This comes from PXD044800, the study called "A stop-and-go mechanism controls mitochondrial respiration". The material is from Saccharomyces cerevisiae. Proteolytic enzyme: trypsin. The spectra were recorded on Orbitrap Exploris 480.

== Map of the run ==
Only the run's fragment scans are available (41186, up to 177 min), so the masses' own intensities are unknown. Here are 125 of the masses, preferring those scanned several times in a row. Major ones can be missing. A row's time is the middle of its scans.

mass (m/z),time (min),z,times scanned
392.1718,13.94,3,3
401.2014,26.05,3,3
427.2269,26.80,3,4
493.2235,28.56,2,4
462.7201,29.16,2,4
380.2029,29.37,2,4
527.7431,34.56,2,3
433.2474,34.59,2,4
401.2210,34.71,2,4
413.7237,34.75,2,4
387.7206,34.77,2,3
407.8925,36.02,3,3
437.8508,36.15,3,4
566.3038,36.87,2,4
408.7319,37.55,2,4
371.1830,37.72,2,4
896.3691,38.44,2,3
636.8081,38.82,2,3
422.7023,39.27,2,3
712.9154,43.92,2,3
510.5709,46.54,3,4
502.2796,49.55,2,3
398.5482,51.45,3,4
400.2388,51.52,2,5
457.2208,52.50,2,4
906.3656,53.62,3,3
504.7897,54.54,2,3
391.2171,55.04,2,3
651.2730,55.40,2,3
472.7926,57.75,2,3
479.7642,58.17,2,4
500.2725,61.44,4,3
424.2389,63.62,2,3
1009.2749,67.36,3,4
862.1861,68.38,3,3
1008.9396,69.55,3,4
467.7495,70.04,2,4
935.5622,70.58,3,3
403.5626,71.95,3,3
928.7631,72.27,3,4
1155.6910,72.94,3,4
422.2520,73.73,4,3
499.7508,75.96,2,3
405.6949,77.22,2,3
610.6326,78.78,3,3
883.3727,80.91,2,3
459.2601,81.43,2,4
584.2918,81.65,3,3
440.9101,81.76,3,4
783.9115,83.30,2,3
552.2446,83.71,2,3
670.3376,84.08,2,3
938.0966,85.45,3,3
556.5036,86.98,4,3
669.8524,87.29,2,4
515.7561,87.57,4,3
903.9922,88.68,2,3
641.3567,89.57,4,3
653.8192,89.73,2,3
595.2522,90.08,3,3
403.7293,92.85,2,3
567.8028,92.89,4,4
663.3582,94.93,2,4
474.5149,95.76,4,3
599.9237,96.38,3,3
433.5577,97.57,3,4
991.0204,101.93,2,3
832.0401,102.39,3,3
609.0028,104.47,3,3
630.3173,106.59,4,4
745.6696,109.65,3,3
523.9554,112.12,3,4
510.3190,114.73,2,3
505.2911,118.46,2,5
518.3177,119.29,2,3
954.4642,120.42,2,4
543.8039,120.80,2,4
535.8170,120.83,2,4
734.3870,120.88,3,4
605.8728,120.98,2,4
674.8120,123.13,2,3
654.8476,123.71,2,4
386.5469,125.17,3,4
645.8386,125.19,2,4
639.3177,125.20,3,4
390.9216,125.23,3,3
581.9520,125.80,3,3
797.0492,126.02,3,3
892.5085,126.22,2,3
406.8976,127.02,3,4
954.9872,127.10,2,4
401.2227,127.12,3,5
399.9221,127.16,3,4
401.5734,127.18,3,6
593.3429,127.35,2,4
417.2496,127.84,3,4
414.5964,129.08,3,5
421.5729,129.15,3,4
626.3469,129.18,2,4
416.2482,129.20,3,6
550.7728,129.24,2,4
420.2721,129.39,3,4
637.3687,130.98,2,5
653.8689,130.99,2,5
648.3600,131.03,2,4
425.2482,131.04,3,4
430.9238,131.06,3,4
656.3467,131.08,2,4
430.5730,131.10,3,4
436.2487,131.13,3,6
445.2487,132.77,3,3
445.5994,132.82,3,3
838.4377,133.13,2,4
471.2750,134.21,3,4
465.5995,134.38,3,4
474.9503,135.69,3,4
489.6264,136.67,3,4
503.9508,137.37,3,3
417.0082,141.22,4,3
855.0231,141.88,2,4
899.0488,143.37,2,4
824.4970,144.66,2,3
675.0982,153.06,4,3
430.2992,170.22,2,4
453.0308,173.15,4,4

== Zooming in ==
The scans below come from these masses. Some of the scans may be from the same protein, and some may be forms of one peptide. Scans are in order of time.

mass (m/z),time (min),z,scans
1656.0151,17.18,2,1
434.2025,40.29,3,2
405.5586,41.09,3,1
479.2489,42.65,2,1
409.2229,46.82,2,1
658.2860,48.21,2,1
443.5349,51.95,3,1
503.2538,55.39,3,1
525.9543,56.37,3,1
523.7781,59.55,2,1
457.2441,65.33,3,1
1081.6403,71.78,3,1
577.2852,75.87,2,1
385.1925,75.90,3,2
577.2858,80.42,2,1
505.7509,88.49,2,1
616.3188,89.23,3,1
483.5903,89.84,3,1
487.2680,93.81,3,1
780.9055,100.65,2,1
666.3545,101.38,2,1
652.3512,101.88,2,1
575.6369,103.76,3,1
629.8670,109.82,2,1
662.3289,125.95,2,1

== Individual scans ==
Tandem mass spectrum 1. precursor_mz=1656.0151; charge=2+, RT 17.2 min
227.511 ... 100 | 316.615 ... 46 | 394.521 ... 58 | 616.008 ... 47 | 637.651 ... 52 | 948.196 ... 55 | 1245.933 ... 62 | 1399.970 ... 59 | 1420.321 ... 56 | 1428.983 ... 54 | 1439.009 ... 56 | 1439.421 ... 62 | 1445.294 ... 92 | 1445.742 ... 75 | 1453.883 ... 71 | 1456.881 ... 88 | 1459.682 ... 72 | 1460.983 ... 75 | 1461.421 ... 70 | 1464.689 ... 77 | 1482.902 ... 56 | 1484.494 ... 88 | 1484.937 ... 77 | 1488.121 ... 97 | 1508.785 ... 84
Best match: unassigned

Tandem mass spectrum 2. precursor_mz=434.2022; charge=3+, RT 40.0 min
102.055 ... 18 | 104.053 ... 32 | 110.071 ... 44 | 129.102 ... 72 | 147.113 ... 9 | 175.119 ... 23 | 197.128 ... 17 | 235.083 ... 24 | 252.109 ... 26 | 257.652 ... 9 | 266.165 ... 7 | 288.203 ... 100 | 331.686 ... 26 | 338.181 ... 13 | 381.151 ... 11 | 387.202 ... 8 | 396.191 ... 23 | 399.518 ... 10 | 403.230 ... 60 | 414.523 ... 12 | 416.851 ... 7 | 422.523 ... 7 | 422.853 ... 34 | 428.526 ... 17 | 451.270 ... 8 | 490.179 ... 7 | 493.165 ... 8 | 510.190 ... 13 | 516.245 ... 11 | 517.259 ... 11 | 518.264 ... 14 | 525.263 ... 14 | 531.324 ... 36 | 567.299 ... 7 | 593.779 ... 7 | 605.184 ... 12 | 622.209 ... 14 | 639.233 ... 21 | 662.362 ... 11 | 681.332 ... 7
Best match: NHEEEMKDLR - 99%
Source protein: Keratin, type I cytoskeletal 10 (KRT10, P13645, Homo sapiens) (or a close relative), a common contaminant
What each peak is:
* 102.055 = Imm-E
* 104.053 = Imm-M
* 110.071 = Imm-H
* 175.119 = y1
* 235.083 = b2-NH3
* 252.109 = b2
* 257.652 = y4-NH3^2
* 266.165 = y4^2
* 288.203 = y2
* 331.686 = y5^2
* 381.151 = b3
* 387.202 = y6-H2O^2
* 396.191 = y9^3
* 403.230 = y3
* 428.526 = p-NH3^3
* 493.165 = b4-NH3
* 510.190 = b4
* 516.245 = y8-H2O^2
* 531.324 = y4
* 593.779 = y9^2
* 622.209 = b5-NH3
* 639.233 = b5
* 662.362 = y5

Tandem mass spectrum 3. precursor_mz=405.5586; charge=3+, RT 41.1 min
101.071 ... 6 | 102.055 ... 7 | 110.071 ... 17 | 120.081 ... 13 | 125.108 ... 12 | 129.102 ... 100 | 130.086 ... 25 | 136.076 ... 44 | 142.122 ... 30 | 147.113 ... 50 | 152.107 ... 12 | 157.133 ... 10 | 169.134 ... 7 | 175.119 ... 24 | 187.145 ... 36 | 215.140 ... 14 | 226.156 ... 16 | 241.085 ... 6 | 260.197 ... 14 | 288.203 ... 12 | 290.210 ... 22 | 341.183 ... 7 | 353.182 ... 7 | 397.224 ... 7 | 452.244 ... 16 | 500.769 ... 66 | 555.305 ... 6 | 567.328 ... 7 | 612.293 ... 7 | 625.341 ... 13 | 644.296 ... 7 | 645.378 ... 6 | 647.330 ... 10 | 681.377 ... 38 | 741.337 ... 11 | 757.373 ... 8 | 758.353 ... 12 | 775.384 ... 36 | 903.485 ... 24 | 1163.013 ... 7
Best match: LTPKQEEELK - 99%
Source protein: Protein CBP3, mitochondrial (CBP3, P21560)
What each peak is:
* 101.071 = Imm-Q
* 102.055 = Imm-E
* 129.102 = y1-H2O
* 130.086 = y1-NH3
* 147.113 = y1
* 187.145 = a2
* 215.140 = b2
* 226.156 = internal PK
* 260.197 = y2
* 452.244 = y7^2
* 500.769 = y8^2
* 647.330 = y5
* 757.373 = y6-H2O
* 758.353 = y6-NH3
* 775.384 = y6
* 903.485 = y7

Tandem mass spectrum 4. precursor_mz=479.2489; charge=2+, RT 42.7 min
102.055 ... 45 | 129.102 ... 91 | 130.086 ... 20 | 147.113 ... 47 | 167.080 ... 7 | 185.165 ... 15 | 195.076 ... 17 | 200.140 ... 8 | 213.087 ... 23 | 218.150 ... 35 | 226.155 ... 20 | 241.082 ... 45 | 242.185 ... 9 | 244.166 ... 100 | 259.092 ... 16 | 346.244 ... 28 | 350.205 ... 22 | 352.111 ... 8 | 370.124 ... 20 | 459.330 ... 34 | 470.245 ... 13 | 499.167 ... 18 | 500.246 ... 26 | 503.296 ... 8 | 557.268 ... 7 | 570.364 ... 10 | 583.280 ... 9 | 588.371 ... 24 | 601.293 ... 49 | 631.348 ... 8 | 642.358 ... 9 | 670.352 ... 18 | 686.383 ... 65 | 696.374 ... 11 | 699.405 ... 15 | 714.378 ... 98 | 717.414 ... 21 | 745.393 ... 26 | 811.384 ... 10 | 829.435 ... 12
Best match: [Gln->pyro-Glu]-QEEELKAK - 99%
Source protein: Protein CBP3, mitochondrial (CBP3, P21560)
What each peak is:
* 102.055 = Imm-E
* 129.102 = y1-H2O
* 130.086 = y1-NH3
* 147.113 = y1
* 200.140 = y2-H2O
* 213.087 = a2
* 218.150 = y2
* 241.082 = b2
* 346.244 = y3
* 350.205 = y6-H2O^2
* 352.111 = b3-H2O
* 370.124 = b3
* 459.330 = y4
* 470.245 = p-H2O^2
* 499.167 = b4
* 570.364 = y5-H2O
* 588.371 = y5
* 699.405 = y6-H2O
* 717.414 = y6
* 811.384 = b7
* 829.435 = y7-NH3

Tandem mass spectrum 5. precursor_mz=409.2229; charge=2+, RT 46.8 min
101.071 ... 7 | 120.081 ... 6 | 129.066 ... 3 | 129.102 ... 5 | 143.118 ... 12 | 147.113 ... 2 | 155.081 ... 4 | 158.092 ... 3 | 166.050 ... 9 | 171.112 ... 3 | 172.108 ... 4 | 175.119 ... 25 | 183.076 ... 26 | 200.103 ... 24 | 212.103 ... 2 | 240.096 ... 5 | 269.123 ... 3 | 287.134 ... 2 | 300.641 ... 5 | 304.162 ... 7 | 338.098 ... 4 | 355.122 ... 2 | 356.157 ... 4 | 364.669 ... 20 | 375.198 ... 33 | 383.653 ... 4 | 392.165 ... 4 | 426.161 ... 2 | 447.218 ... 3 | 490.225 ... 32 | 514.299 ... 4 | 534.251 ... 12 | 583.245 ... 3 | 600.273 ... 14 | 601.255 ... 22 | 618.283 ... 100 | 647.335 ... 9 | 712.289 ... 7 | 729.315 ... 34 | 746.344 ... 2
Best match: GLLSGNEK - 80%
Source protein: Keratin, type I cytoskeletal 10 (KRT10, P13645, Homo sapiens) (or a close relative), a common contaminant, if the peptide is right
What each peak is:
* 129.102 = y1-H2O
* 143.118 = a2
* 147.113 = y1
* 171.112 = b2
* 447.218 = y4
* 534.251 = y5
* 647.335 = y6

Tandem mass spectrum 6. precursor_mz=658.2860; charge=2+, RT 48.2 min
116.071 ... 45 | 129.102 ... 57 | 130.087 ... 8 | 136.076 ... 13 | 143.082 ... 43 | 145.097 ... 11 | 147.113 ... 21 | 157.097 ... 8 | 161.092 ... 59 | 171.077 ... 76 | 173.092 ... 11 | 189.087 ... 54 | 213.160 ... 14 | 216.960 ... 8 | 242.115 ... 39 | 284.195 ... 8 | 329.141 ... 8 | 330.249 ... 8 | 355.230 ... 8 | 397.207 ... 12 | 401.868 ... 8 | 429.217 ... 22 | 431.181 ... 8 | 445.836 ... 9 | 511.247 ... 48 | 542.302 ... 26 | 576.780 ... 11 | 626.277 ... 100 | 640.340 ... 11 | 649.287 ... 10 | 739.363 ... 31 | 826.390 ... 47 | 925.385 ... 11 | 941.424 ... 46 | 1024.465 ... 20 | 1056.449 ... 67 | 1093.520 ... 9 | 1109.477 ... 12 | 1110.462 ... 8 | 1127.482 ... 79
Best match: STADDSLN[Deamidated]NSYK - 90% or STADDSLNN[Deamidated]SYK - 10%
Positional isomers that this scan does not fully resolve.
Source protein: Mitochondrial genome maintenance protein MGM101 (MGM101, P32787)
What each peak is for the first candidate:
* 129.102 = y1-H2O
* 130.087 = y1-NH3
* 136.076 = Imm-Y
* 145.097 = internal TA-CO
* 147.113 = y1
* 161.092 = a2
* 171.077 = b2-H2O
* 173.092 = internal TA
* 189.087 = b2
* 242.115 = b3-H2O
* 397.207 = y3
* 511.247 = y4
* 626.277 = y5
* 649.287 = p-H2O^2
* 739.363 = y6
* 826.390 = y7
* 941.424 = y8
* 1056.449 = y9
* 1109.477 = y10-H2O
* 1110.462 = y10-NH3
* 1127.482 = y10

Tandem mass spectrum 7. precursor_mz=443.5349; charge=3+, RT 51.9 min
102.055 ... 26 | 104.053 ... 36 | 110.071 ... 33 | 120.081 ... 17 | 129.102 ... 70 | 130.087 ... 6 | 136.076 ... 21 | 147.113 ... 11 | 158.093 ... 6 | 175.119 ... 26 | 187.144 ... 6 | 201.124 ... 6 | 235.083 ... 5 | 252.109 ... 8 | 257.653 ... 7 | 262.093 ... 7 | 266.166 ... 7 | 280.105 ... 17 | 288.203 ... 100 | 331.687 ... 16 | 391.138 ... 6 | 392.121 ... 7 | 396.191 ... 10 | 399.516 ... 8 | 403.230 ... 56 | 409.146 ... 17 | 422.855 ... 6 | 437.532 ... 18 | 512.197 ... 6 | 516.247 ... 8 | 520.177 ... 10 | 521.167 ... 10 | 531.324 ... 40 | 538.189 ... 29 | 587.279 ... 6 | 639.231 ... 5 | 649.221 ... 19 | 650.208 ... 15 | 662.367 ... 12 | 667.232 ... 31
Compared with scan 2, the neutral mass is about 28.00 Da heavier. Recurring here: scan 2's y1, y2, y3, y4, y4^2, y5, y5^2 and y9^3. Shifted by that mass: that scan's b2 to 280.105, b3 to 409.146, b4 to 538.189, b5 to 667.232.
Best match: [Formyl]-NHEEEMKDLR - 90%
Source protein: Keratin, type I cytoskeletal 10 (KRT10, P13645, Homo sapiens) (or a close relative), a common contaminant
What each peak is:
* 102.055 = Imm-E
* 104.053 = Imm-M
* 110.071 = Imm-H
* 158.093 = y1-NH3
* 175.119 = y1
* 252.109 = a2
* 257.653 = y4-NH3^2
* 262.093 = b2-H2O
* 266.166 = y4^2
* 280.105 = b2
* 288.203 = y2
* 331.687 = y5^2
* 391.138 = b3-H2O
* 392.121 = b3-NH3
* 396.191 = y9^3
* 403.230 = y3
* 409.146 = b3
* 437.532 = p-H2O^3
* 512.197 = b8-H2O^2
* 516.247 = y8-H2O^2
* 520.177 = b4-H2O
* 521.167 = b4-NH3
* 531.324 = y4
* 538.189 = b4
* 649.221 = b5-H2O
* 650.208 = b5-NH3
* 662.367 = y5
* 667.232 = b5

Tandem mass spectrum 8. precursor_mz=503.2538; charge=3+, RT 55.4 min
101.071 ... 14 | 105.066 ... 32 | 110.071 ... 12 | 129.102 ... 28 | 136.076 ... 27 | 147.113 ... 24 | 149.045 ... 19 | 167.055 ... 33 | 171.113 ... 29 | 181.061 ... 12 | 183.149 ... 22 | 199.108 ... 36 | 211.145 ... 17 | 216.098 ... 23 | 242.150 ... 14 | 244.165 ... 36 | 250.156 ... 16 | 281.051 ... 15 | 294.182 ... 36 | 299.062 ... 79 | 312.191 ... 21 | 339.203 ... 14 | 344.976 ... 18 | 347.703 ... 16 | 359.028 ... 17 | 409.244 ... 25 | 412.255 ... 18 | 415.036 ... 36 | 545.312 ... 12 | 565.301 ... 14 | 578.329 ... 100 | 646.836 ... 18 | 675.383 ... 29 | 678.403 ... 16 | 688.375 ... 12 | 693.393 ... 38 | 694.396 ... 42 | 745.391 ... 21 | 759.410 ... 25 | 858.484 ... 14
Best match: SQYEQLAE[Methyl]QNRK - 70% or SQYE[Methyl]QLAEQNRK - 15%
Positional isomers that this scan does not fully resolve.
Source protein: Keratin, type I cytoskeletal 10 (KRT10, P13645, Homo sapiens) (or a close relative), a common contaminant
What each peak is for the first candidate:
* 101.071 = Imm-Q
* 129.102 = y1-H2O
* 136.076 = Imm-Y
* 147.113 = y1
* 216.098 = b2
* 545.312 = y4
* 565.301 = y9^2
* 646.836 = y10^2
* 688.375 = y5
* 759.410 = y6

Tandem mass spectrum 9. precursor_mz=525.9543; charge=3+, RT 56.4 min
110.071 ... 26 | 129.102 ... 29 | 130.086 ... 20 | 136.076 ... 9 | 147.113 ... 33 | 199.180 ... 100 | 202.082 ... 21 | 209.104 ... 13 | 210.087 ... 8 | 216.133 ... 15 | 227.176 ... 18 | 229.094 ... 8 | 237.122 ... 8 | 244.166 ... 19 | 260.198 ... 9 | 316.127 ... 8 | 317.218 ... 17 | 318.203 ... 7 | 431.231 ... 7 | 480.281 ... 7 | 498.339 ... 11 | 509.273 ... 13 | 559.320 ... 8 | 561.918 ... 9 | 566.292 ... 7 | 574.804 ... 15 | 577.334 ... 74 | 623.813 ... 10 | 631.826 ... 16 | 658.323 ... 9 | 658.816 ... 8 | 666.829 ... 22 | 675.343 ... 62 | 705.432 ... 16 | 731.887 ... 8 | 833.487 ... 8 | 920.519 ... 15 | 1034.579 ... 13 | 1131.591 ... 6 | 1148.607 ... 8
Best match: LISNNNSQKPYGLK - 99%
Source protein: Mitochondrial metal transporter 1 (MMT1, Q03218)
What each peak is:
* 129.102 = y1-H2O
* 130.086 = y1-NH3
* 136.076 = Imm-Y
* 147.113 = y1
* 199.180 = a2
* 202.082 = internal SN
* 227.176 = b2
* 229.094 = internal NN
* 260.198 = y2
* 316.127 = internal SNN
* 317.218 = y3
* 431.231 = internal PYGL
* 480.281 = y4
* 509.273 = y9-NH3^2
* 566.292 = y10-NH3^2
* 574.804 = y10^2
* 577.334 = y5
* 631.826 = y11^2
* 666.829 = y12-NH3^2
* 675.343 = y12^2
* 705.432 = y6
* 731.887 = y13^2
* 833.487 = y7
* 920.519 = y8
* 1148.607 = y10

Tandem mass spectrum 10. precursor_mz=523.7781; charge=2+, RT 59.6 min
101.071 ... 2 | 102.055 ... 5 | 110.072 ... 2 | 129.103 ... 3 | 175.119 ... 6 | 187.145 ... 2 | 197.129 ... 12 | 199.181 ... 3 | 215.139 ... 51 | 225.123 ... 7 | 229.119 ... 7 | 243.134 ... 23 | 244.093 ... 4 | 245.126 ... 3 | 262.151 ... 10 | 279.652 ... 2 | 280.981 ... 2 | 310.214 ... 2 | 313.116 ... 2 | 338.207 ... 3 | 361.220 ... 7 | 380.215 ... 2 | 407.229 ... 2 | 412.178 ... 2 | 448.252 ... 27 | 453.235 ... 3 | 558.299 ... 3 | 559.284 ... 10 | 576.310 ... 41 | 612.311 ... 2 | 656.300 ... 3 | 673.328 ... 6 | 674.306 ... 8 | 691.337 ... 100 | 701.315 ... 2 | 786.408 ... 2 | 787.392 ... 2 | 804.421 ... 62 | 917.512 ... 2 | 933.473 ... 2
Best match: ELIDQSVSR - 99%
Source protein: Mitochondrial metal transporter 1 (MMT1, Q03218)
What each peak is:
* 101.071 = Imm-Q
* 102.055 = a1
* 175.119 = y1
* 215.139 = a2
* 225.123 = b2-H2O
* 229.119 = internal ID
* 243.134 = b2
* 244.093 = internal DQ
* 245.126 = y2-NH3
* 262.151 = y2
* 279.652 = y5-H2O^2
* 338.207 = b3-H2O
* 361.220 = y3
* 448.252 = y4
* 453.235 = b4-H2O
* 558.299 = y5-H2O
* 559.284 = y5-NH3
* 576.310 = y5
* 673.328 = y6-H2O
* 674.306 = y6-NH3
* 691.337 = y6
* 786.408 = y7-H2O
* 787.392 = y7-NH3
* 804.421 = y7
* 917.512 = y8

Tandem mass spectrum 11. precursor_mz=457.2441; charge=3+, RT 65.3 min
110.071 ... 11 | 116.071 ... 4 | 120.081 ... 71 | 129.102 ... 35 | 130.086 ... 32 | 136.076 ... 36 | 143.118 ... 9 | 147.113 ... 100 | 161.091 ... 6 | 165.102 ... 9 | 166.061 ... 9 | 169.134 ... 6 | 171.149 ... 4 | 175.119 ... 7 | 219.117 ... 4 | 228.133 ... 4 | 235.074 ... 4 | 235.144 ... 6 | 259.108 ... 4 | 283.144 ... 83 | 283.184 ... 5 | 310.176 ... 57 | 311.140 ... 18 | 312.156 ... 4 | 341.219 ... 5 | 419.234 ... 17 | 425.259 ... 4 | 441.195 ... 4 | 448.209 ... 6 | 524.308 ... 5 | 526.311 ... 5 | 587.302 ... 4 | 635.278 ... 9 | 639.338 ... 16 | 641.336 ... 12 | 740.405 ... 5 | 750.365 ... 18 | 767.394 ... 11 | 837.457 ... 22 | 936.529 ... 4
Best match: no reliable match

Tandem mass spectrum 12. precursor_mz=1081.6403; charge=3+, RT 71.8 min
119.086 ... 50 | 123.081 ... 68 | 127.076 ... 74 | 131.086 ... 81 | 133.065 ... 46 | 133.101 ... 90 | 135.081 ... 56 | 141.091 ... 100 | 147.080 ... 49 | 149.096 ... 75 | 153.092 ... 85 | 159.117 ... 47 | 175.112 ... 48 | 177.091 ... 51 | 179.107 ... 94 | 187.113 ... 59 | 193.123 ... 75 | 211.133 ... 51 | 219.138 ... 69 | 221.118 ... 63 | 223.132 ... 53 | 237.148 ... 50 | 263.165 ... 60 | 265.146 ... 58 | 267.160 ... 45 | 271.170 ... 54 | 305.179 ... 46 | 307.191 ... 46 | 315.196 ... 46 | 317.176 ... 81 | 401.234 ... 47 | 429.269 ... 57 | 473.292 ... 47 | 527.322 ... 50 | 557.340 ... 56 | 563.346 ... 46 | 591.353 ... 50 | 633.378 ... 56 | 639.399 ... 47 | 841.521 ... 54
Best match: IRC[Carbamidomethyl]LIIC[Carbamidomethyl]FIIFAIVVVVVVVPSVVETRK at M+1 - 40%
Source protein: Protein SSO2 (SSO2, P39926), if the peptide is right
What each peak is:
* 267.160 = y4^2
* 401.234 = y7-NH3^2
* 557.340 = y10^2

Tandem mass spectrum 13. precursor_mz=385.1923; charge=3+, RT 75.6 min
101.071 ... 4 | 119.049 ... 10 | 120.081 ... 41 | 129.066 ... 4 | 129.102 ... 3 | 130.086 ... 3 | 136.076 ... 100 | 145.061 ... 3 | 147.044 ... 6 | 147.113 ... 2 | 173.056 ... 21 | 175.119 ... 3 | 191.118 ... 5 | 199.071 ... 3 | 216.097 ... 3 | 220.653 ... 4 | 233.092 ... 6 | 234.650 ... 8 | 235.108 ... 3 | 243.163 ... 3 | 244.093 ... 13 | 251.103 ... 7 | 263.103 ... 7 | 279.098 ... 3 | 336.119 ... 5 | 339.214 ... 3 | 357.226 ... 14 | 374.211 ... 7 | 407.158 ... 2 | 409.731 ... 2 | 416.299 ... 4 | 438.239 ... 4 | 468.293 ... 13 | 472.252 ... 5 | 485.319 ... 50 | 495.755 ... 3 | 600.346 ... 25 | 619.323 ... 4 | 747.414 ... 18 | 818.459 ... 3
Best match: YDGALDCLRK - 99%
Source protein: ADP,ATP carrier protein 1 (AAC1, P04710)
What each peak is:
* 129.102 = y1-H2O
* 130.086 = y1-NH3
* 136.076 = Imm-Y
* 147.113 = y1
* 244.093 = internal DGA
* 251.103 = a2
* 279.098 = b2
* 336.119 = b3
* 374.211 = y6^2
* 407.158 = b4
* 409.731 = y7^2
* 416.299 = y3
* 438.239 = y8^2
* 495.755 = y9^2
* 747.414 = y6
* 818.459 = y7

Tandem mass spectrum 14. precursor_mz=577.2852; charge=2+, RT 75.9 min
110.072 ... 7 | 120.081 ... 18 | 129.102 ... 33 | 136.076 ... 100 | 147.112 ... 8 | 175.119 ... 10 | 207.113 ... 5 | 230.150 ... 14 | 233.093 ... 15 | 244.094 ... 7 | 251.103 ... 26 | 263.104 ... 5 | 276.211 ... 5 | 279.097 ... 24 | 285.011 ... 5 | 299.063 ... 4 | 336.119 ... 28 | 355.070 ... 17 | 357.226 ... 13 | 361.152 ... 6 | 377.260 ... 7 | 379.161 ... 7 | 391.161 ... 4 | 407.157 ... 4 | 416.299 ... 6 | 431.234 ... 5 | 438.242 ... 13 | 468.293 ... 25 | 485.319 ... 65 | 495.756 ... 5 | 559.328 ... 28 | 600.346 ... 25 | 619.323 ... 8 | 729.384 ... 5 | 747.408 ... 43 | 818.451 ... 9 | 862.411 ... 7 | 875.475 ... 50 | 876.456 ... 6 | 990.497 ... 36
Same neutral mass as scan 13, in a different charge state and at about the same time. The peaks in common include that scan's b3, b4, y1, y3, y6, y7, y8^2 and y9^2.
Best match: YDGALDCLRK - 99%
Source protein: ADP,ATP carrier protein 1 (AAC1, P04710)
What each peak is:
* 129.102 = y1-H2O
* 136.076 = Imm-Y
* 147.112 = y1
* 244.094 = internal DGA
* 251.103 = a2
* 279.097 = b2
* 336.119 = b3
* 379.161 = a4
* 407.157 = b4
* 416.299 = y3
* 438.242 = y8^2
* 495.756 = y9^2
* 747.408 = y6
* 818.451 = y7
* 875.475 = y8
* 990.497 = y9

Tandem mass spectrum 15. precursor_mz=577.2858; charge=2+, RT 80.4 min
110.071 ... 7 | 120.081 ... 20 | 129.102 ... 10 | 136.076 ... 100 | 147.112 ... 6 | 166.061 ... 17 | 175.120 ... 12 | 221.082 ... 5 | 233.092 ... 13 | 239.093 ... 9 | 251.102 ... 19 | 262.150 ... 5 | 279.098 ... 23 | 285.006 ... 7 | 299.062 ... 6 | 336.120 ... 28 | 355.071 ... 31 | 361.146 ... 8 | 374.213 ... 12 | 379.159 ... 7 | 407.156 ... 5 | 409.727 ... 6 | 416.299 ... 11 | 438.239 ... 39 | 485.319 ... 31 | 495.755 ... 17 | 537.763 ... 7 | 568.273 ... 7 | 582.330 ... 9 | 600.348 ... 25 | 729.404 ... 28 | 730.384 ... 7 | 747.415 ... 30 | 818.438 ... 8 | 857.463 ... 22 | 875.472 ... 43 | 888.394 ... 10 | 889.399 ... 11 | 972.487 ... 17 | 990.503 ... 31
The same precursor as scan 14, but 5 min later. Recurring here: that scan's b4, y1, y3, y6, y8, y8^2, y9 and y9^2.
Best match: YDGALDCLRK - 99%
Source protein: ADP,ATP carrier protein 1 (AAC1, P04710)
What each peak is:
* 129.102 = y1-H2O
* 136.076 = Imm-Y
* 147.112 = y1
* 251.102 = a2
* 279.098 = b2
* 336.120 = b3
* 374.213 = y6^2
* 379.159 = a4
* 407.156 = b4
* 409.727 = y7^2
* 416.299 = y3
* 438.239 = y8^2
* 495.755 = y9^2
* 568.273 = p-H2O^2
* 729.404 = y6-H2O
* 730.384 = y6-NH3
* 747.415 = y6
* 857.463 = y8-H2O
* 875.472 = y8
* 972.487 = y9-H2O
* 990.503 = y9

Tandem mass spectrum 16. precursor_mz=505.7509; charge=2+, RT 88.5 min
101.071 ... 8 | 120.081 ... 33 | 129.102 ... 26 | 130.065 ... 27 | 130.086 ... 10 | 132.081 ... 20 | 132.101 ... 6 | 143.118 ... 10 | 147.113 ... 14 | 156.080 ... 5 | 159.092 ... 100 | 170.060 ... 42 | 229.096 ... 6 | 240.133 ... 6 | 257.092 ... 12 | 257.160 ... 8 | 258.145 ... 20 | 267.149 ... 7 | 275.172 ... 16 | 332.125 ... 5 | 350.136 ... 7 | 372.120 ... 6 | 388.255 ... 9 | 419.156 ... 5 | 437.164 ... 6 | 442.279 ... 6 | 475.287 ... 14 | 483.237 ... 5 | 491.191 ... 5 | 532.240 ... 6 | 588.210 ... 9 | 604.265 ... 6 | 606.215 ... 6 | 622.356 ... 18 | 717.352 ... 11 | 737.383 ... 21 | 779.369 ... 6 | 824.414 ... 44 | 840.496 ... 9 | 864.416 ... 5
Best match: WSDFSLQK - 99%
Source protein: Cytochrome c oxidase assembly protein COX20, mitochondrial (COX20, Q04935)
What each peak is:
* 101.071 = Imm-Q
* 120.081 = Imm-F
* 129.102 = y1-H2O
* 130.086 = y1-NH3
* 147.113 = y1
* 159.092 = Imm-W
* 257.160 = y2-H2O
* 258.145 = y2-NH3
* 275.172 = y2
* 332.125 = internal SDF-H2O
* 350.136 = internal SDF
* 388.255 = y3
* 437.164 = internal SDFS
* 475.287 = y4
* 622.356 = y5
* 737.383 = y6
* 824.414 = y7

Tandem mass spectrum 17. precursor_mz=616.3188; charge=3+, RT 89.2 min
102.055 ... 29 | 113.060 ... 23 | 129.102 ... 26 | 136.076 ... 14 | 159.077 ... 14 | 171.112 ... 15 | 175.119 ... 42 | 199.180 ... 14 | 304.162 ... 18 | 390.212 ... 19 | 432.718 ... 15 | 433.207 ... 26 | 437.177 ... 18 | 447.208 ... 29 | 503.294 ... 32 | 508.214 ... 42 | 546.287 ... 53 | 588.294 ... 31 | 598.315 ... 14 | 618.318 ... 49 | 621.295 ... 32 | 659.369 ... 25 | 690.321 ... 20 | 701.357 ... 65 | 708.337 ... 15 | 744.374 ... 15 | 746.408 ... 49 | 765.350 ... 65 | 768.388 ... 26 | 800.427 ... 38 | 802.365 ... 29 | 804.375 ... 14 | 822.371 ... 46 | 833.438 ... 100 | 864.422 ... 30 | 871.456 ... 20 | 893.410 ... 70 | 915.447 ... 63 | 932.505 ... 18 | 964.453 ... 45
Best match: M[Oxidation]DFSIPPTLPLDLQSR at M+1 - 50%
Source protein: Homeostatic regulator of DAG (CRM2, Q12275), if the peptide is right
What each peak is:
* 175.119 = y1
* 390.212 = y3
* 503.294 = y4
* 618.318 = y5
* 804.375 = b7

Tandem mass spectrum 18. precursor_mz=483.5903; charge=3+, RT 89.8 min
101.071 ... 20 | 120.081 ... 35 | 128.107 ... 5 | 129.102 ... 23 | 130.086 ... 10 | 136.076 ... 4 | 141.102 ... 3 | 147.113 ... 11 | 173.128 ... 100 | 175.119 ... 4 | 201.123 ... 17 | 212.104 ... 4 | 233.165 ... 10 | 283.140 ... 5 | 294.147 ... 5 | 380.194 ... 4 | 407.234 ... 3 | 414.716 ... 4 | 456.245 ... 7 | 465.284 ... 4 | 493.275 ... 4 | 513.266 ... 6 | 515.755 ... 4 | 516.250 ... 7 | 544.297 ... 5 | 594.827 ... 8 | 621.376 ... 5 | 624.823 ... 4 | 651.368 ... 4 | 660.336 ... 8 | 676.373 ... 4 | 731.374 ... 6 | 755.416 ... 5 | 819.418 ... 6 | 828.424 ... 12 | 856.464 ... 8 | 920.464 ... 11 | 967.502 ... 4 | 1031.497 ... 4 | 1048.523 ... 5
Best match: TVSLQTFQHLM[Oxidation]K - 99%
Source protein: Iron-sulfur clusters transporter ATM1, mitochondrial (ATM1, P40416)
What each peak is:
* 101.071 = Imm-Q
* 120.081 = Imm-F
* 129.102 = y1-H2O
* 130.086 = y1-NH3
* 147.113 = y1
* 173.128 = a2
* 201.123 = b2
* 294.147 = y2
* 407.234 = y3
* 515.755 = y8-H2O^2
* 516.250 = y8-NH3^2
* 624.823 = y10^2
* 755.416 = y6-CH4SO
* 819.418 = y6
* 856.464 = y7-CH4SO
* 920.464 = y7
* 1031.497 = y8-NH3
* 1048.523 = y8

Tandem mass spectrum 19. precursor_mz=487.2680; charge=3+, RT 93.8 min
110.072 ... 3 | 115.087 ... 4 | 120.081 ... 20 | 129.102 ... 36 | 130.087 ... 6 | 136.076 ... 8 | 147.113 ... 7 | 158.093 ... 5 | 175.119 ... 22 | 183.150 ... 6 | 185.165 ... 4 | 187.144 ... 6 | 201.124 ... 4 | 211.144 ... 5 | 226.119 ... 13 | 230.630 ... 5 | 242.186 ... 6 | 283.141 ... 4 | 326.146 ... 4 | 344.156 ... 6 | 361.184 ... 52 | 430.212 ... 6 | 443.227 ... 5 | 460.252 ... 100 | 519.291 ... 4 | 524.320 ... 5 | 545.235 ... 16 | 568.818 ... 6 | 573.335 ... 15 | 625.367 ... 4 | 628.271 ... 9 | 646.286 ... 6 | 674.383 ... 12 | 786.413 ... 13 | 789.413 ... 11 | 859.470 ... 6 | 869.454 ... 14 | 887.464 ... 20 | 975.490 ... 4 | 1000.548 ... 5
Best match: KLPQGFDTIVGER - 99%
Source protein: Iron-sulfur clusters transporter ATM1, mitochondrial (ATM1, P40416)
What each peak is:
* 120.081 = Imm-F
* 158.093 = y1-NH3
* 175.119 = y1
* 183.150 = internal LP-CO
* 211.144 = internal LP
* 226.119 = internal PQ
* 230.630 = y4^2
* 242.186 = b2
* 283.141 = internal PQG
* 344.156 = y3-NH3
* 361.184 = y3
* 430.212 = internal PQGF
* 443.227 = y4-NH3
* 460.252 = y4
* 524.320 = b5
* 545.235 = internal PQGFD
* 573.335 = y5
* 646.286 = internal PQGFDT
* 674.383 = y6
* 786.413 = b7
* 789.413 = y7
* 859.470 = a8
* 869.454 = b8-H2O
* 887.464 = b8
* 975.490 = y9-H2O
* 1000.548 = b9

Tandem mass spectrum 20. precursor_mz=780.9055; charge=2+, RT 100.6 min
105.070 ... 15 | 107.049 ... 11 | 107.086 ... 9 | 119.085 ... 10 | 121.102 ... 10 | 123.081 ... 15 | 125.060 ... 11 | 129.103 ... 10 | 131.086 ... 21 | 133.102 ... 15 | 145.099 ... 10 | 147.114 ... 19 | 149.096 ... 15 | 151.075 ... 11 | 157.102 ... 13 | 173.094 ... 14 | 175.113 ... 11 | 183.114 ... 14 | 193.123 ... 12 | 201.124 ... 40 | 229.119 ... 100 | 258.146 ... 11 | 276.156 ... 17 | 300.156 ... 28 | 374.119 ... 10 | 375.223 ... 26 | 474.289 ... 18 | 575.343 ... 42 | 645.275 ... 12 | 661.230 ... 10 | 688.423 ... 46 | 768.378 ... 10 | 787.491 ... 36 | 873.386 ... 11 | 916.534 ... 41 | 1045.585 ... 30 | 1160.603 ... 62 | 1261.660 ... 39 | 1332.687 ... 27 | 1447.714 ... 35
Best match: IDATDEEVITVVEK - 99%
Source protein: Iron-sulfur clusters transporter ATM1, mitochondrial (ATM1, P40416)
What each peak is:
* 129.103 = y1-H2O
* 145.099 = internal AT-CO
* 147.114 = y1
* 173.094 = internal AT
* 201.124 = a2
* 229.119 = b2
* 258.146 = y2-H2O
* 276.156 = y2
* 300.156 = b3
* 374.119 = internal DEE
* 375.223 = y3
* 474.289 = y4
* 575.343 = y5
* 645.275 = b6
* 688.423 = y6
* 787.491 = y7
* 873.386 = b8
* 916.534 = y8
* 1045.585 = y9
* 1160.603 = y10
* 1261.660 = y11
* 1332.687 = y12
* 1447.714 = y13

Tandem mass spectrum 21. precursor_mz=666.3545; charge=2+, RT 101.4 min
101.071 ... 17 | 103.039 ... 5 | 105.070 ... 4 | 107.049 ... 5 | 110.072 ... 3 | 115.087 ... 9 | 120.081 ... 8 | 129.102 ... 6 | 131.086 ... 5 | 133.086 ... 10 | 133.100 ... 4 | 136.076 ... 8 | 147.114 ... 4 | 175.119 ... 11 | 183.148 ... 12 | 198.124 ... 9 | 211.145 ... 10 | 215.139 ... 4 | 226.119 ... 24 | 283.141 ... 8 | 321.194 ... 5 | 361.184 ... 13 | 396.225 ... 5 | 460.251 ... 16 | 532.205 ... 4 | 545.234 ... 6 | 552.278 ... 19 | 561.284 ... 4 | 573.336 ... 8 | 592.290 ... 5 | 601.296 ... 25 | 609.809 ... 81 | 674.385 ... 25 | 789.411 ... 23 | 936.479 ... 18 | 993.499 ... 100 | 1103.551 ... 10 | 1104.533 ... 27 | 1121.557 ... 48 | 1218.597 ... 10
Relative to scan 19, this peptide measures about 128.09 Da lighter. Recurring here: that scan's y1, y3, y4, y5, y6 and y7. Shifted by that mass: that scan's b5 to 396.225 (b4 here).
Best match: LPQGFDTIVGER - 99%
Source protein: Iron-sulfur clusters transporter ATM1, mitochondrial (ATM1, P40416)
What each peak is:
* 101.071 = Imm-Q
* 120.081 = Imm-F
* 175.119 = y1
* 183.148 = a2
* 198.124 = internal PQ-CO
* 211.145 = b2
* 215.139 = internal TI
* 226.119 = internal PQ
* 283.141 = internal PQG
* 321.194 = b3-H2O
* 361.184 = y3
* 396.225 = b4
* 460.251 = y4
* 545.234 = internal PQGFD
* 552.278 = y10-H2O^2
* 561.284 = y10^2
* 573.336 = y5
* 601.296 = y11-NH3^2
* 609.809 = y11^2
* 674.385 = y6
* 789.411 = y7
* 936.479 = y8
* 993.499 = y9
* 1103.551 = y10-H2O
* 1104.533 = y10-NH3
* 1121.557 = y10

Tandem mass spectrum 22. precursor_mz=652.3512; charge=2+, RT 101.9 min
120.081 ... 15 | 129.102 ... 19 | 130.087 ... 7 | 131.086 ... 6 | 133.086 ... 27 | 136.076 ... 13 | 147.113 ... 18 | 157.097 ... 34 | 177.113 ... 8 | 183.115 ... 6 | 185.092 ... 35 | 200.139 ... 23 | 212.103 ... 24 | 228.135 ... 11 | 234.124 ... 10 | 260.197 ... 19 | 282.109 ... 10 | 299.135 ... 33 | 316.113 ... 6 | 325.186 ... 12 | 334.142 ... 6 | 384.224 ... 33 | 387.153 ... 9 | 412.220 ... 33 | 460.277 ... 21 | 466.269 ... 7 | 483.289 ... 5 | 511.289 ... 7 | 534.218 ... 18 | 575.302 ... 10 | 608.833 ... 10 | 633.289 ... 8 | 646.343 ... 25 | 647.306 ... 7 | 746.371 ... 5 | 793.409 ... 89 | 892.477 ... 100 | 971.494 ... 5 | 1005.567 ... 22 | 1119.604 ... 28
Best match: SPNIVFADAELK - 99%
Source protein: Potassium-activated aldehyde dehydrogenase, mitochondrial (ALD4, P46367)
What each peak is:
* 120.081 = Imm-F
* 129.102 = y1-H2O
* 130.087 = y1-NH3
* 147.113 = y1
* 157.097 = a2
* 185.092 = b2
* 200.139 = internal NI-CO
* 212.103 = internal PN
* 228.135 = internal NI
* 260.197 = y2
* 282.109 = b3-NH3
* 299.135 = b3
* 316.113 = internal DAE
* 325.186 = internal PNI
* 334.142 = internal FAD
* 384.224 = a4
* 387.153 = internal ADAE
* 412.220 = b4
* 460.277 = y4
* 483.289 = a5
* 511.289 = b5
* 575.302 = y5
* 608.833 = y11^2
* 646.343 = y6
* 793.409 = y7
* 892.477 = y8
* 1005.567 = y9
* 1119.604 = y10

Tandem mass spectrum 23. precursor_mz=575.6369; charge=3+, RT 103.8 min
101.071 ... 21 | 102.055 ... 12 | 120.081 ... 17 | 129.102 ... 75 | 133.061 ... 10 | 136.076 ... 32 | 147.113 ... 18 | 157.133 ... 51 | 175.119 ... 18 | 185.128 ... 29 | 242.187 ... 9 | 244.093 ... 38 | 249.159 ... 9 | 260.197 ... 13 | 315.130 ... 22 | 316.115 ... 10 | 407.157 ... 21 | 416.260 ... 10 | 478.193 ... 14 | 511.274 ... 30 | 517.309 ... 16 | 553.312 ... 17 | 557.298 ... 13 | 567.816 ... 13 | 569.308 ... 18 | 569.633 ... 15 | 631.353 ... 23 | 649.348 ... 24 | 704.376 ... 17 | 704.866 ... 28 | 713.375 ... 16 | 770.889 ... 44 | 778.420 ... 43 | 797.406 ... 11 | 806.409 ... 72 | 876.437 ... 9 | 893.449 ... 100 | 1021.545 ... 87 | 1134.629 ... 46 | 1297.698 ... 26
Best match: IADQYLKDFNTQLR - 99%
Source protein: Protein CBP3, mitochondrial (CBP3, P21560)
What each peak is:
* 101.071 = Imm-Q
* 120.081 = Imm-F
* 136.076 = Imm-Y
* 157.133 = a2
* 175.119 = y1
* 185.128 = b2
* 242.187 = internal LK
* 244.093 = internal DQ
* 315.130 = internal ADQ
* 407.157 = internal DQY
* 416.260 = y3
* 478.193 = internal ADQY
* 511.274 = y8^2
* 517.309 = y4
* 567.816 = y9^2
* 569.633 = p-H2O^3
* 631.353 = y5
* 649.348 = y10^2
* 704.376 = y11-H2O^2
* 704.866 = y11-NH3^2
* 713.375 = y11^2
* 770.889 = y12^2
* 778.420 = y6
* 797.406 = y13-H2O^2
* 806.409 = y13^2
* 893.449 = y7
* 1021.545 = y8
* 1134.629 = y9
* 1297.698 = y10

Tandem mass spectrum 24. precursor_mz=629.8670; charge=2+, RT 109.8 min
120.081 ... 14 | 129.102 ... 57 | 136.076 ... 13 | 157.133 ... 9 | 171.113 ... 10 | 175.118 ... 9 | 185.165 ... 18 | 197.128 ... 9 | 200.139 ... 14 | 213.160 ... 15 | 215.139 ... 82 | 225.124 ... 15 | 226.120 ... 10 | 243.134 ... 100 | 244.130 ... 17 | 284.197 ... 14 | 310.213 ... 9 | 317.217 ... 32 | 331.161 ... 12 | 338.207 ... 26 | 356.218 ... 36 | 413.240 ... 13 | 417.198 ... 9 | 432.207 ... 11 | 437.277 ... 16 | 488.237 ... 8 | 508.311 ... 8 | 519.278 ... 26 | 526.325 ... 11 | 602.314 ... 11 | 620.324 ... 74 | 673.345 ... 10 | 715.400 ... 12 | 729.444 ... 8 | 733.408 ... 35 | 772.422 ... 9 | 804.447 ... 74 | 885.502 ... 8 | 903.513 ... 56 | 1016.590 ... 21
Best match: no confident match

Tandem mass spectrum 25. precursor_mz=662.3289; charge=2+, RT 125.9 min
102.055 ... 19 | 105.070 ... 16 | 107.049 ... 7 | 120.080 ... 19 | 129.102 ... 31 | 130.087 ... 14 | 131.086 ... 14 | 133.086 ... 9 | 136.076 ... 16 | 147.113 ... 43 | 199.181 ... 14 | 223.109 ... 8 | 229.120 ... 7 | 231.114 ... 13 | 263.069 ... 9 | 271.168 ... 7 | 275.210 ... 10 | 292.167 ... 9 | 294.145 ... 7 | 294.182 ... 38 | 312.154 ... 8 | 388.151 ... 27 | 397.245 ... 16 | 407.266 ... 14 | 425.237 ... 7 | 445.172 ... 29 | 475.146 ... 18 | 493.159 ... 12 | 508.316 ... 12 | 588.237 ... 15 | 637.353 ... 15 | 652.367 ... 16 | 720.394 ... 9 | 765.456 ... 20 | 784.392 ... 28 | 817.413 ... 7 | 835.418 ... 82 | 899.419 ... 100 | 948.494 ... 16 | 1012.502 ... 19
Best match: [Gln->pyro-Glu]-QSLIDM[Oxidation]ETLFK - 99%
Source protein: Iron-sulfur clusters transporter ATM1, mitochondrial (ATM1, P40416)
What each peak is:
* 102.055 = Imm-E
* 120.080 = Imm-F
* 129.102 = y1-H2O
* 130.087 = y1-NH3
* 147.113 = y1
* 229.120 = internal ID
* 263.069 = internal DM[Oxidation]
* 294.145 = b3-H2O
* 294.182 = y2
* 312.154 = b3
* 397.245 = a4
* 407.266 = y3
* 425.237 = b4
* 493.159 = internal DM[Oxidation]ET
* 508.316 = y4
* 637.353 = y5
* 720.394 = y6-CH4SO
* 784.392 = y6
* 835.418 = y7-CH4SO
* 899.419 = y7
* 1012.502 = y8

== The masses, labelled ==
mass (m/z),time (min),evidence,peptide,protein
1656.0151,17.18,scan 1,unlabelled,-
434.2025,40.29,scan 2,NHEEEMKDLR,"KRT10 of Homo sapiens (or a close relative), a contaminant"
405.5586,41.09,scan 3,LTPKQEEELK,CBP3
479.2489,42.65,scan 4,[Gln->pyro-Glu]-QEEELKAK,CBP3
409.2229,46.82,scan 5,GLLSGNEK (uncertain),"KRT10 of Homo sapiens (or a close relative), a contaminant, if the peptide is right"
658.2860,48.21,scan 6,STADDSLN[Deamidated]NSYK (site uncertain),MGM101
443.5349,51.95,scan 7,[Formyl]-NHEEEMKDLR,"KRT10 of Homo sapiens (or a close relative), a contaminant"
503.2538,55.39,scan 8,SQYEQLAE[Methyl]QNRK (site uncertain),"KRT10 of Homo sapiens (or a close relative), a contaminant"
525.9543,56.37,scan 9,LISNNNSQKPYGLK,MMT1
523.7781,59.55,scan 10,ELIDQSVSR,MMT1
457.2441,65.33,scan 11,unlabelled,-
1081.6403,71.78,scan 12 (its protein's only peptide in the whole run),IRC[Carbamidomethyl]LIIC[Carbamidomethyl]FIIFAIVVVVVVVPSVVETRK at M+1 (only a guess),"SSO2, if the peptide is right (rests on one peptide)"
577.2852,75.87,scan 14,YDGALDCLRK,AAC1
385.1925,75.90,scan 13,YDGALDCLRK,AAC1
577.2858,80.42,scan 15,YDGALDCLRK,AAC1
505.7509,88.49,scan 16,WSDFSLQK,COX20
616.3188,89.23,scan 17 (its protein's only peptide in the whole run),M[Oxidation]DFSIPPTLPLDLQSR at M+1 (uncertain),"CRM2, if the peptide is right (rests on one peptide)"
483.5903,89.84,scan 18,TVSLQTFQHLM[Oxidation]K,ATM1
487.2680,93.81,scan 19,KLPQGFDTIVGER,ATM1
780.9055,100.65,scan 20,IDATDEEVITVVEK,ATM1
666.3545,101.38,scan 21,LPQGFDTIVGER,ATM1
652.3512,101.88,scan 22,SPNIVFADAELK,ALD4
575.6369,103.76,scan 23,IADQYLKDFNTQLR,CBP3
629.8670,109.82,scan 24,unlabelled,-
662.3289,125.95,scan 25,[Gln->pyro-Glu]-QSLIDM[Oxidation]ETLFK,ATM1

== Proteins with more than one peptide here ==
- Scans 2, 7 and 8: 2 peptides of Keratin, type I cytoskeletal 10 (KRT10, P13645, Homo sapiens), a common contaminant. These scans cover residues 286-295 and 323-334 of its 584 residues. Scan 5 may belong here too.
- Scans 3, 4 and 23: 3 peptides of Protein CBP3, mitochondrial (CBP3, P21560). These scans cover residues 209-222 and 298-309 of its 335 residues.
- Scans 9 and 10: 2 peptides of Mitochondrial metal transporter 1 (MMT1, Q03218). These scans cover residues 379-387 and 406-419 of its 510 residues.
- Scans 18, 19, 20, 21 and 25: 5 peptides of Iron-sulfur clusters transporter ATM1, mitochondrial (ATM1, P40416). These scans cover residues 189-200, 401-411, 535-548 and 557-569 of its 690 residues.